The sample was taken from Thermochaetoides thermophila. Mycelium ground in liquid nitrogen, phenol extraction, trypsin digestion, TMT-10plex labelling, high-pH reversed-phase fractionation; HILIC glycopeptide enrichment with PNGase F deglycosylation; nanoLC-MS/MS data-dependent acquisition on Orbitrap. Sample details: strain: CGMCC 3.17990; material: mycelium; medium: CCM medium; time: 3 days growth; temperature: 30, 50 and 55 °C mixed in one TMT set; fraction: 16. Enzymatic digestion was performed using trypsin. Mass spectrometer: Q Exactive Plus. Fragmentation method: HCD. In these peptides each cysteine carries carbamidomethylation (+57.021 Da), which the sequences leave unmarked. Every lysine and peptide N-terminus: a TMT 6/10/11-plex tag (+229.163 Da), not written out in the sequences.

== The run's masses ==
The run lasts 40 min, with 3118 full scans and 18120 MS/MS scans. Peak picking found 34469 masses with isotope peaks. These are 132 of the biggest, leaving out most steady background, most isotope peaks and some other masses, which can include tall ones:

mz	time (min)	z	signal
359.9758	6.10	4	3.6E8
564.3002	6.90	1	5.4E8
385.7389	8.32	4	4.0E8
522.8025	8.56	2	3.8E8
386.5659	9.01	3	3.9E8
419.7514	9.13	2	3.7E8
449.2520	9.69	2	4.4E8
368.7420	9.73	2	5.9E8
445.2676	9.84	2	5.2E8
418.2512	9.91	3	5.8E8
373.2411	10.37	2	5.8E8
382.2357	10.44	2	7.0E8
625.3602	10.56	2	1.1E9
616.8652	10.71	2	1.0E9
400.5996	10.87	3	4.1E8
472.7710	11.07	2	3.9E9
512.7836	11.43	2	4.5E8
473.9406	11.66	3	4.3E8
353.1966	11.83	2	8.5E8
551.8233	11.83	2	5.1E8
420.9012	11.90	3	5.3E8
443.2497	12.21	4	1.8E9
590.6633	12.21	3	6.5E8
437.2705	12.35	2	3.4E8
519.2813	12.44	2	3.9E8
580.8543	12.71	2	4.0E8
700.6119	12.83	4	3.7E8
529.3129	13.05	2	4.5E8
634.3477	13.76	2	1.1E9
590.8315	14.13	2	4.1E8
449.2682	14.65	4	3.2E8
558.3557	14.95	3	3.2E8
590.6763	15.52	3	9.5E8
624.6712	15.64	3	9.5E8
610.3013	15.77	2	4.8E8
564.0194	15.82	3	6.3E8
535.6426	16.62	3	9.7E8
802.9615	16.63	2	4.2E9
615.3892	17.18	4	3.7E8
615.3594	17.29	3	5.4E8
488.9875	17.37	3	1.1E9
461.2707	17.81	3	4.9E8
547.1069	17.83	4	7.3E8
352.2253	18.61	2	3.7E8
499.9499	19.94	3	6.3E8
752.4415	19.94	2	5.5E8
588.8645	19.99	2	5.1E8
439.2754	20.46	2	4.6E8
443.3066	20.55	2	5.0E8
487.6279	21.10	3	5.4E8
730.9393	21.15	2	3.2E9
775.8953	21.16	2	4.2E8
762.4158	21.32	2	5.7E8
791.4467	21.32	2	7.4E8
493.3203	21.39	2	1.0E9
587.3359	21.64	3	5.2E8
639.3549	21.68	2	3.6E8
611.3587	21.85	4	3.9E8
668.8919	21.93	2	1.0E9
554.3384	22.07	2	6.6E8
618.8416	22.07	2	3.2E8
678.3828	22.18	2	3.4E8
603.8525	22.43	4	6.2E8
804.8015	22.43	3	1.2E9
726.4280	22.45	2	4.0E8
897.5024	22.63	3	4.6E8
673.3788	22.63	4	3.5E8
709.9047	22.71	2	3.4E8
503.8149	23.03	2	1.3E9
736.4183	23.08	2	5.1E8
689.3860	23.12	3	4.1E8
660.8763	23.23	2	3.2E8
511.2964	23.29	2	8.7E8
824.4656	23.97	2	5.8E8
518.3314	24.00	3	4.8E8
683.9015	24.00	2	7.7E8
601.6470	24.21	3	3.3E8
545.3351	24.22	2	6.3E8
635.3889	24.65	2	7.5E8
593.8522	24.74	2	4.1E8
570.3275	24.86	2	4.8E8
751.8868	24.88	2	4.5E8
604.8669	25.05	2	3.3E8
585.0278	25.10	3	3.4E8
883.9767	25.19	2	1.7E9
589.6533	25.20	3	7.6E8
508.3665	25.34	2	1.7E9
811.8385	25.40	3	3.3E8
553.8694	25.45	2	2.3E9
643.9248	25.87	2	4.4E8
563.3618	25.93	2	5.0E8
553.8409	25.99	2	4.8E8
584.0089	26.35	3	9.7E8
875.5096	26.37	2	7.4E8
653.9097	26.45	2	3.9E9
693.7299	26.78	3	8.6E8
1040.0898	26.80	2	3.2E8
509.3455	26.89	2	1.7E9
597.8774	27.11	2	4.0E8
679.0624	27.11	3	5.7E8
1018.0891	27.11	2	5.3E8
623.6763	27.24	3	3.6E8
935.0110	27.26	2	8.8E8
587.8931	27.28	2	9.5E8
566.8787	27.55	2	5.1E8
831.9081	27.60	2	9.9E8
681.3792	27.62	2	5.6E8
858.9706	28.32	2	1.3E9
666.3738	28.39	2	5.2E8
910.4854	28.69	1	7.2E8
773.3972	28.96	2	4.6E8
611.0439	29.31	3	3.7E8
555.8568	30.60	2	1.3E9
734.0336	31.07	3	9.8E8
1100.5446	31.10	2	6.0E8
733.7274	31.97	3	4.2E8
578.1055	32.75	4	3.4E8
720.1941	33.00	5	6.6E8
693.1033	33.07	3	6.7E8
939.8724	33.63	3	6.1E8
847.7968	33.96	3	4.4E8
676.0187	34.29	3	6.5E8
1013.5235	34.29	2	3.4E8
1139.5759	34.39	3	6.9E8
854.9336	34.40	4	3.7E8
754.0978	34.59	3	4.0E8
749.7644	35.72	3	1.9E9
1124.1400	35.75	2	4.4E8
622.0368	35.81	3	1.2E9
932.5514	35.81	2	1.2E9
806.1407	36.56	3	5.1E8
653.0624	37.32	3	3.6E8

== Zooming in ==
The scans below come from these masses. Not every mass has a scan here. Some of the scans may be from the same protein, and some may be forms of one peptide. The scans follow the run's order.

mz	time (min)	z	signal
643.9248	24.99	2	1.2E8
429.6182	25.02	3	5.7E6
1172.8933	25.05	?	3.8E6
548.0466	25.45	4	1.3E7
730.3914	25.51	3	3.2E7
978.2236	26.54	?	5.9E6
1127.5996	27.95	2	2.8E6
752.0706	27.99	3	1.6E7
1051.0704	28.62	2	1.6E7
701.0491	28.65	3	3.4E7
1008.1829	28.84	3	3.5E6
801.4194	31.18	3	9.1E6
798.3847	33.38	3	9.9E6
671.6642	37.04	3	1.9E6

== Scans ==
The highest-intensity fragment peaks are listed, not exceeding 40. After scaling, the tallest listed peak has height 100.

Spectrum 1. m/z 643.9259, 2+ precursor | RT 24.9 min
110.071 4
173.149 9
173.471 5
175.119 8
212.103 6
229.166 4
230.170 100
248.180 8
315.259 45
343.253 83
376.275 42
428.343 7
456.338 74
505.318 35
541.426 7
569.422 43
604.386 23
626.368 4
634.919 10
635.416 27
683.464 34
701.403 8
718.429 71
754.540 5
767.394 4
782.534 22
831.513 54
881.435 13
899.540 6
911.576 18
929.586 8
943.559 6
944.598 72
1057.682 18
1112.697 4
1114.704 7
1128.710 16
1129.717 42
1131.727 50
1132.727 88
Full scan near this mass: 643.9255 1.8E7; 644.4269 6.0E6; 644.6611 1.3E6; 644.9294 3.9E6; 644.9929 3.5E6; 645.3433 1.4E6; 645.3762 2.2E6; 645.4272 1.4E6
Leading candidate: ILINVEK
P(correct): 99%
Protein: L-lactate dehydrogenase (cytochrome) (CTHT_0032370, G0S561, Chaetomium thermophilum)
Marked peaks: 230.170 -> whole tag; 343.253 -> b(1); 456.338 -> b(2); 944.598 -> y(6); 718.429 -> y(4); 831.513 -> y(5); 315.259 -> a(1); 569.422 -> b(3); 376.275 -> y(1); 505.318 -> y(2); 683.464 -> b(4); 635.416 -> prec-NH3^2; 604.386 -> y(3); 782.534 -> b(5); 911.576 -> b(6); 634.919 -> prec-H2O^2; 701.403 -> y(4)-NH3; 541.426 -> a(3); 428.343 -> a(2); 754.540 -> a(5)

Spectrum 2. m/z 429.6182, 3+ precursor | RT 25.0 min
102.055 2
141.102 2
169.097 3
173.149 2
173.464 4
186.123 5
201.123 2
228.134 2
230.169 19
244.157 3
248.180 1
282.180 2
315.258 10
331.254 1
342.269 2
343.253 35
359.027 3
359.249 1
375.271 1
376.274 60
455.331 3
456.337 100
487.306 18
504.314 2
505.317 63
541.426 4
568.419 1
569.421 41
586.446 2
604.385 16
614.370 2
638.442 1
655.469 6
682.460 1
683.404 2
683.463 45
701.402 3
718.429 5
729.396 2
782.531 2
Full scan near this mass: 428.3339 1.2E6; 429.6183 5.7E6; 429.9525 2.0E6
The same neutral mass as scan 1, in a different charge state and at about the same time. The peaks in common include scan 1's b(2), b(3), b(4), b(5), y(1), y(2), y(3) and y(4).
Leading candidate: ILINVEK
P(correct): 99%
Protein: L-lactate dehydrogenase (cytochrome) (CTHT_0032370, G0S561, Chaetomium thermophilum)
Marked peaks: 456.337 -> b(2); 505.317 -> y(2); 376.274 -> y(1); 683.463 -> b(4); 569.421 -> b(3); 343.253 -> b(1); 230.169 -> whole tag; 487.306 -> y(2)-H2O; 604.385 -> y(3); 315.258 -> a(1); 655.469 -> a(4); 718.429 -> y(4); 541.426 -> a(3); 244.157 -> y(2)-H2O^2; 701.402 -> y(4)-NH3; 782.531 -> b(5); 102.055 -> imm(E); 228.134 -> internal-IN; 359.249 -> y(1)-NH3

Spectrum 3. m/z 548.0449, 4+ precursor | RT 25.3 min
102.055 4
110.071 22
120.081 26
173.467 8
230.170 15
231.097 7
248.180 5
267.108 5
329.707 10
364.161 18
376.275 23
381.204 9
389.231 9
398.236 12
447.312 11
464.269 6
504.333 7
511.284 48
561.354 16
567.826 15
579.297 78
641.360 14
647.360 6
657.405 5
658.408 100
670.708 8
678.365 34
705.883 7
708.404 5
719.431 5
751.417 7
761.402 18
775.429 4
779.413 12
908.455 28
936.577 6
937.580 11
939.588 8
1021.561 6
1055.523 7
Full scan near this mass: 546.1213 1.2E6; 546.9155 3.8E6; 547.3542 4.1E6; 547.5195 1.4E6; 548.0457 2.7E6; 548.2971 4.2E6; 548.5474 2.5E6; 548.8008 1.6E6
Leading candidate: AYDVTEFLPEHPGGAK
P(correct): 99%
Protein: L-lactate dehydrogenase (cytochrome) (CTHT_0032370, G0S561, Chaetomium thermophilum)
Marked peaks: 658.408 -> y(5); 579.297 -> b(3); 511.284 -> y(8)^2; 678.365 -> b(4); 908.455 -> b(6); 120.081 -> imm(F); 376.275 -> y(1); 110.071 -> imm(H); 364.161 -> internal-PEH; 761.402 -> b(5)-H2O; 561.354 -> y(4); 567.826 -> y(9)^2; 230.170 -> whole tag; 641.360 -> y(10)^2; 779.413 -> b(5); 398.236 -> y(6)^2; 447.312 -> y(2); 329.707 -> y(5)^2; 231.097 -> internal-TE; 1055.523 -> b(7); 751.417 -> a(5); 705.883 -> y(11)^2; 504.333 -> y(3); 464.269 -> b(2); 1021.561 -> y(8); 267.108 -> internal-EH; 102.055 -> imm(E)

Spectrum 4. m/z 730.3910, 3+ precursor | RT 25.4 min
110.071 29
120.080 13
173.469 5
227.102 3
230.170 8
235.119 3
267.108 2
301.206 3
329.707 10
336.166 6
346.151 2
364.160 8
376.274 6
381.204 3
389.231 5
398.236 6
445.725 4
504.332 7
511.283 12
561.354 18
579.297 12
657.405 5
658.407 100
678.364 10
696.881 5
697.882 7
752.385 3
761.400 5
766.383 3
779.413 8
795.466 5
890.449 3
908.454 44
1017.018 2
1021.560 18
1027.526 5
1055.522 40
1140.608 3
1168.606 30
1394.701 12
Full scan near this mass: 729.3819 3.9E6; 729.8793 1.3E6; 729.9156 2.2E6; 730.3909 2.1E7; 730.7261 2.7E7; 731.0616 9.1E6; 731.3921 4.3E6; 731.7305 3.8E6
Same neutral mass as scan 3, in a different charge state and at about the same time. Shared peaks include scan 3's y(1), y(3), y(4), y(5), y(5)^2, y(6)^2, y(8) and y(8)^2.
Leading candidate: AYDVTEFLPEHPGGAK
P(correct): 99%
Protein: L-lactate dehydrogenase (cytochrome) (CTHT_0032370, G0S561, Chaetomium thermophilum)
Marked peaks: 658.407 -> y(5); 908.454 -> b(6); 1055.522 -> b(7); 1168.606 -> b(8); 110.071 -> imm(H); 561.354 -> y(4); 1021.560 -> y(8); 120.080 -> imm(F); 511.283 -> y(8)^2; 579.297 -> b(3); 1394.701 -> b(10); 329.707 -> y(5)^2; 678.364 -> b(4); 364.160 -> internal-PEH; 230.170 -> whole tag; 779.413 -> b(5); 504.332 -> y(3); 376.274 -> y(1); 398.236 -> y(6)^2; 696.881 -> y(11)-H2O^2; 795.466 -> y(6); 1027.526 -> a(7); 761.400 -> b(5)-H2O; 227.102 -> internal-PE; 890.449 -> b(6)-H2O; 766.383 -> b(11)^2; 1140.608 -> a(8); 235.119 -> internal-HP; 301.206 -> b(1); 346.151 -> internal-PEH-H2O; 267.108 -> internal-EH

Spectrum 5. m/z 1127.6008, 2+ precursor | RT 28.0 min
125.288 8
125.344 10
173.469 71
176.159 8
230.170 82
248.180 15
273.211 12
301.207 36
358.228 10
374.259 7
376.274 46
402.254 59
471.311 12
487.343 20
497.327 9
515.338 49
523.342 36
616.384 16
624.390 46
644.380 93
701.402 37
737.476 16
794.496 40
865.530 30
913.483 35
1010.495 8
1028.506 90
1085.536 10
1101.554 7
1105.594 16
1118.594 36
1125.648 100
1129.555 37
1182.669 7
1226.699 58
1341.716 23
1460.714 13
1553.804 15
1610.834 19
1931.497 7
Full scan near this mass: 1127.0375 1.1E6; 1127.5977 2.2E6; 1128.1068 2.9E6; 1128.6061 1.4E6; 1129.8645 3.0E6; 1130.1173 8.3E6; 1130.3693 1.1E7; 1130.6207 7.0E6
Leading candidate: ATIEGPDDTPYAGLTFK
P(correct): 99%
Protein: Ubiquitin-conjugating enzyme E2 2 (CTHT_0059150, G0SD69, Chaetomium thermophilum)
Marked peaks: 1125.648 -> y(8); 644.380 -> b(4); 1028.506 -> b(8); 230.170 -> whole tag; 402.254 -> b(2); 1226.699 -> y(9); 515.338 -> b(3); 376.274 -> y(1); 624.390 -> y(3); 794.496 -> y(5); 701.402 -> b(5); 1129.555 -> b(9); 523.342 -> y(2); 301.207 -> b(1); 1118.594 -> prec-H2O^2; 913.483 -> b(7); 865.530 -> y(6); 1341.716 -> y(10); 487.343 -> a(3); 1610.834 -> y(13); 737.476 -> y(4); 616.384 -> a(4); 1553.804 -> y(12); 1460.714 -> b(12); 273.211 -> a(1); 497.327 -> b(3)-H2O; 1010.495 -> b(8)-H2O; 374.259 -> a(2); 1101.554 -> a(9)

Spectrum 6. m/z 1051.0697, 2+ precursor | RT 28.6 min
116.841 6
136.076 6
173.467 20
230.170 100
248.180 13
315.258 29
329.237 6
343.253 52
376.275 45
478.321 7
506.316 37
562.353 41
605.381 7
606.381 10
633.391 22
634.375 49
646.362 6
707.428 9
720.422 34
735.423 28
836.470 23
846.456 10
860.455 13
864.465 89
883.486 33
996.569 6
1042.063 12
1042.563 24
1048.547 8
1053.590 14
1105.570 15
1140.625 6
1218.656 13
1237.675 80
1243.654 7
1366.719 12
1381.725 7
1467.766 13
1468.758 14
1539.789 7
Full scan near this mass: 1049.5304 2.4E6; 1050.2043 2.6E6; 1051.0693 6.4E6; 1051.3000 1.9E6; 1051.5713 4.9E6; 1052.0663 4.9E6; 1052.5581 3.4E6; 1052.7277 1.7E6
Leading candidate: LYQTEPSGIYSAWK
P(correct): 99%
Protein: Proteasome subunit alpha type (CTHT_0069850, G0SHF6, Chaetomium thermophilum)
Marked peaks: 230.170 -> whole tag; 864.465 -> b(5); 1237.675 -> y(9); 343.253 -> b(1); 634.375 -> b(3); 376.275 -> y(1); 562.353 -> y(2); 506.316 -> b(2); 720.422 -> y(4); 883.486 -> y(5); 315.258 -> a(1); 735.423 -> b(4); 1042.563 -> prec-NH3^2; 836.470 -> a(5); 633.391 -> y(3); 1105.570 -> b(8); 1053.590 -> y(7); 1468.758 -> b(11); 1218.656 -> b(9); 1467.766 -> y(11); 1366.719 -> y(10); 1042.063 -> prec-H2O^2; 846.456 -> b(5)-H2O; 606.381 -> a(3); 707.428 -> a(4); 1048.547 -> b(7); 1381.725 -> b(10); 1539.789 -> b(12); 478.321 -> a(2); 1140.625 -> y(8); 996.569 -> y(6); 136.076 -> imm(Y)
Probably co-isolated: VSTEVDAAFSFDTQK [z=2] - 605.381 -> y(3); 646.362 -> b(4); 860.455 -> b(6); 1243.654 -> y(9)

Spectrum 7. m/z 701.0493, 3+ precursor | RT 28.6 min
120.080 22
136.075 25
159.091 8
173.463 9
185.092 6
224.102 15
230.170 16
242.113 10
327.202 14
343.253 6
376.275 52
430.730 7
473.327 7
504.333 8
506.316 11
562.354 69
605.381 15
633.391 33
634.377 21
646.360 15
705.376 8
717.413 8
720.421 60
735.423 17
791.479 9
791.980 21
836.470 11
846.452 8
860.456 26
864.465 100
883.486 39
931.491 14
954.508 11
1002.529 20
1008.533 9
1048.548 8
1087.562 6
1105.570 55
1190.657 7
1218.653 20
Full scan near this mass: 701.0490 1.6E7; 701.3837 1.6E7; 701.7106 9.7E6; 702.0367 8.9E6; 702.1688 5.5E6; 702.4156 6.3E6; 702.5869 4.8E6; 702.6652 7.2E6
Same neutral mass as scan 6, in a different charge state and at about the same time. The peaks in common include that scan's b(7), b(8), b(9), y(1), y(2), y(3), y(4) and y(5).
Leading candidate: LYQTEPSGIYSAWK
P(correct): 99%
Protein: Proteasome subunit alpha type (CTHT_0069850, G0SHF6, Chaetomium thermophilum)
Marked peaks: 864.465 -> b(5); 562.354 -> y(2); 720.421 -> y(4); 1105.570 -> b(8); 376.275 -> y(1); 883.486 -> y(5); 633.391 -> y(3); 136.075 -> imm(Y); 634.377 -> b(3); 1218.653 -> b(9); 735.423 -> b(4); 230.170 -> whole tag; 224.102 -> internal-PSG-H2O; 836.470 -> a(5); 506.316 -> b(2); 242.113 -> internal-PSG; 1048.548 -> b(7); 717.413 -> b(4)-H2O; 159.091 -> imm(W); 846.452 -> b(5)-H2O; 1190.657 -> a(9); 185.092 -> internal-PS; 343.253 -> b(1); 1087.562 -> b(8)-H2O

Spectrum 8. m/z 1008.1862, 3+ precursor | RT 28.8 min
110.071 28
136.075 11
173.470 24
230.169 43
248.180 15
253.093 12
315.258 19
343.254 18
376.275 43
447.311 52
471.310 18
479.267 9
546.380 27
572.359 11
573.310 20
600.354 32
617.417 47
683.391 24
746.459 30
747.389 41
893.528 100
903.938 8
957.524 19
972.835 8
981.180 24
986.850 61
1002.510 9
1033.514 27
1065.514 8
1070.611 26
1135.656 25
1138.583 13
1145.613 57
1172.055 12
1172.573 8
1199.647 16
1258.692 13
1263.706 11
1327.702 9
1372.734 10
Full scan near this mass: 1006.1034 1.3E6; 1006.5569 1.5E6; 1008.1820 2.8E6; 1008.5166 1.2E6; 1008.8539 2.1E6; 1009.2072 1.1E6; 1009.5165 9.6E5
Leading candidate: IQEM[Oxidation]PLLEQCYNLHDFEAVAK
P(correct): 99%
Protein: L-lactate dehydrogenase (cytochrome) (CTHT_0032370, G0S561, Chaetomium thermophilum)
Marked peaks: 893.528 -> y(6); 986.850 -> prec-CH4SO^3; 1145.613 -> y(8); 447.311 -> y(2); 617.417 -> y(4); 376.275 -> y(1); 230.169 -> whole tag; 747.389 -> b(4); 600.354 -> b(3); 746.459 -> y(5); 110.071 -> imm(H); 1033.514 -> y(15)^2; 546.380 -> y(3); 1070.611 -> b(7); 1135.656 -> b(8)-CH4SO; 683.391 -> b(4)-CH4SO; 573.310 -> y(8)^2; 957.524 -> b(6); 315.258 -> a(1); 471.310 -> b(2); 343.254 -> b(1); 1199.647 -> b(8); 1258.692 -> y(9); 1138.583 -> y(17)^2; 253.093 -> internal-HD; 572.359 -> a(3); 136.075 -> imm(Y); 1263.706 -> b(9)-CH4SO; 1372.734 -> y(10); 1327.702 -> b(9); 1002.510 -> prec-NH3^3; 903.938 -> y(13)-NH3^2; 1065.514 -> b(15)^2

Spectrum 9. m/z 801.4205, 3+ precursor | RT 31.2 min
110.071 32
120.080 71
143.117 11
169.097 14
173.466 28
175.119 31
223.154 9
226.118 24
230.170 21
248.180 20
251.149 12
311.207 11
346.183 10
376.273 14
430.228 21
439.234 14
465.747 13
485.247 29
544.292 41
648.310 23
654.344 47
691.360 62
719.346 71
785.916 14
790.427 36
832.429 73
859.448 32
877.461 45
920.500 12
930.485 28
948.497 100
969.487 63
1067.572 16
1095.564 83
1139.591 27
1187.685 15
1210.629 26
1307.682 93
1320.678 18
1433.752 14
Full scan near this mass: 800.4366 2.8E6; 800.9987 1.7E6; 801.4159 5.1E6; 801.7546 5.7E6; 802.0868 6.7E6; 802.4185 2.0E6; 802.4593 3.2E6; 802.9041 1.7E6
Leading candidate: GQEFVSAFPAGIHLAATWDR
P(correct): 99%
Protein: Beta-glucosidase cel3A (CTHT_0046670, G0S9P9, Chaetomium thermophilum)
Marked peaks: 948.497 -> b(7); 1307.682 -> y(12); 1095.564 -> b(8); 832.429 -> y(7); 719.346 -> y(6); 120.080 -> imm(F); 969.487 -> y(8); 691.360 -> b(4); 654.344 -> y(12)^2; 877.461 -> b(6); 544.292 -> b(3); 790.427 -> b(5); 859.448 -> b(6)-H2O; 110.071 -> imm(H); 175.119 -> y(1); 485.247 -> y(8)^2; 930.485 -> b(7)-H2O; 1139.591 -> y(10); 1210.629 -> y(11); 226.118 -> internal-PAG; 648.310 -> y(5); 230.170 -> whole tag; 1320.678 -> b(11); 1067.572 -> a(8); 169.097 -> internal-PA; 1433.752 -> b(12); 785.916 -> b(13)^2; 920.500 -> a(7); 251.149 -> internal-IH; 223.154 -> internal-IH-CO

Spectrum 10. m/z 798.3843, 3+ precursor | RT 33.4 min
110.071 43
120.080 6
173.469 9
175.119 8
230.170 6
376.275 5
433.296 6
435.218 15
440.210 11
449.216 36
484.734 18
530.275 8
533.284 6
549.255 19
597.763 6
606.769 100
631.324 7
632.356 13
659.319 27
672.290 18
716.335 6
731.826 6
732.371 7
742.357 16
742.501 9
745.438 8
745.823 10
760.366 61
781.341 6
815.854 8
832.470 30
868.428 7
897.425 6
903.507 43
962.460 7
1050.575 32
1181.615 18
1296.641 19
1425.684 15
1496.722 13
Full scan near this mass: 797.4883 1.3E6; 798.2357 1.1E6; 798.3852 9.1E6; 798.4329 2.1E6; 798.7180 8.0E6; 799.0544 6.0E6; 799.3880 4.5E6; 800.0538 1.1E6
Leading candidate: EGNETHAEDMFASIVQMVR
P(correct): 99%
Protein: AB hydrolase-1 domain-containing protein (CTHT_0066880, G0SGM6, Chaetomium thermophilum)
Marked peaks: 606.769 -> b(9)^2; 760.366 -> b(5); 903.507 -> y(8); 110.071 -> imm(H); 449.216 -> b(6)^2; 1050.575 -> y(9); 832.470 -> y(7); 659.319 -> b(4); 549.255 -> b(8)^2; 1296.641 -> y(11); 672.290 -> b(10)^2; 484.734 -> b(7)^2; 1181.615 -> y(10); 742.357 -> b(5)-H2O; 1425.684 -> y(12); 632.356 -> y(5); 1496.722 -> y(13); 440.210 -> b(6)-H2O^2; 745.823 -> b(11)^2; 745.438 -> y(6); 815.854 -> b(13)-H2O^2; 175.119 -> y(1); 530.275 -> b(3); 631.324 -> a(4); 732.371 -> a(5); 897.425 -> b(6); 120.080 -> imm(F); 533.284 -> y(4); 230.170 -> whole tag; 781.341 -> b(12)^2; 597.763 -> b(9)-H2O^2

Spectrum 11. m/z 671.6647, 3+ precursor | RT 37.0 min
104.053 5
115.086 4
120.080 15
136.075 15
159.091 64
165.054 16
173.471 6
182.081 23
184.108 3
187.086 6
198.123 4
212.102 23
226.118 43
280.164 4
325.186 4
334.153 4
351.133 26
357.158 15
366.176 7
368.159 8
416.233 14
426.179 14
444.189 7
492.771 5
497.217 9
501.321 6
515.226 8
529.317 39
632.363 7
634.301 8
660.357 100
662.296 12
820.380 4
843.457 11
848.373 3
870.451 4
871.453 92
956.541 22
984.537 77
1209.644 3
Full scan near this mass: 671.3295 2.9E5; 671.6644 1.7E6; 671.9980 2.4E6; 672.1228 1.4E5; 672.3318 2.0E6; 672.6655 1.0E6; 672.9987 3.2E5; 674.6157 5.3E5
Leading candidate: GEIMPNIPQMSAFWY
P(correct): 99%
Protein: Maltose/maltodextrin-binding periplasmic protein (malE, P0AEX9, Escherichia coli)
Marked peaks: 660.357 -> b(4); 871.453 -> b(6); 984.537 -> b(7); 159.091 -> imm(W); 226.118 -> internal-PQ; 529.317 -> b(3); 182.081 -> y(1); 212.102 -> internal-PN; 956.541 -> a(7); 136.075 -> imm(Y); 357.158 -> internal-PQM; 120.080 -> imm(F); 416.233 -> b(2); 662.296 -> internal-PQMSAF; 843.457 -> a(6); 497.217 -> y(3)-H2O; 515.226 -> y(3); 368.159 -> y(2); 632.363 -> a(4); 444.189 -> internal-PQMS; 501.321 -> a(3); 104.053 -> imm(M); 334.153 -> internal-FW; 325.186 -> internal-PNI; 198.123 -> internal-PQ-CO; 184.108 -> internal-PN-CO; 1209.644 -> b(9)

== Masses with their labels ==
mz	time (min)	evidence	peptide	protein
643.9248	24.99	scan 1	ILINVEK	L-lactate dehydrogenase (cytochrome) (G0S561)
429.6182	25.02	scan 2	ILINVEK	L-lactate dehydrogenase (cytochrome) (G0S561)
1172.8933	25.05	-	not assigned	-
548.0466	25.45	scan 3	AYDVTEFLPEHPGGAK	L-lactate dehydrogenase (cytochrome) (G0S561)
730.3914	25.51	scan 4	AYDVTEFLPEHPGGAK	L-lactate dehydrogenase (cytochrome) (G0S561)
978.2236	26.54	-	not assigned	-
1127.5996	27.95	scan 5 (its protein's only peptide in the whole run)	ATIEGPDDTPYAGLTFK	Ubiquitin-conjugating enzyme E2 2 (G0SD69) (rests on one peptide)
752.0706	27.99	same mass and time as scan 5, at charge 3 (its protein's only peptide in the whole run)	ATIEGPDDTPYAGLTFK	Ubiquitin-conjugating enzyme E2 2 (G0SD69) (rests on one peptide)
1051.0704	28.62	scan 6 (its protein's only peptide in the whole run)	LYQTEPSGIYSAWK	Proteasome subunit alpha type (G0SHF6) (rests on one peptide)
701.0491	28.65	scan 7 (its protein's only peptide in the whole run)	LYQTEPSGIYSAWK	Proteasome subunit alpha type (G0SHF6) (rests on one peptide)
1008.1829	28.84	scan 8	IQEM[Oxidation]PLLEQCYNLHDFEAVAK	L-lactate dehydrogenase (cytochrome) (G0S561)
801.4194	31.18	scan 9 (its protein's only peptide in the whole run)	GQEFVSAFPAGIHLAATWDR	Beta-glucosidase cel3A (G0S9P9) (rests on one peptide)
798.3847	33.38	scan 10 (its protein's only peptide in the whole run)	EGNETHAEDMFASIVQMVR	AB hydrolase-1 domain-containing protein (G0SGM6) (rests on one peptide)
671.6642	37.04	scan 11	GEIMPNIPQMSAFWY	malE

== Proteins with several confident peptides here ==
- Scans 1, 2, 3, 4 and 8: 3 peptides of L-lactate dehydrogenase (cytochrome) (CTHT_0032370, G0S561, Chaetomium thermophilum). These scans cover residues 26-41, 100-120 and 157-163 of its 498 residues.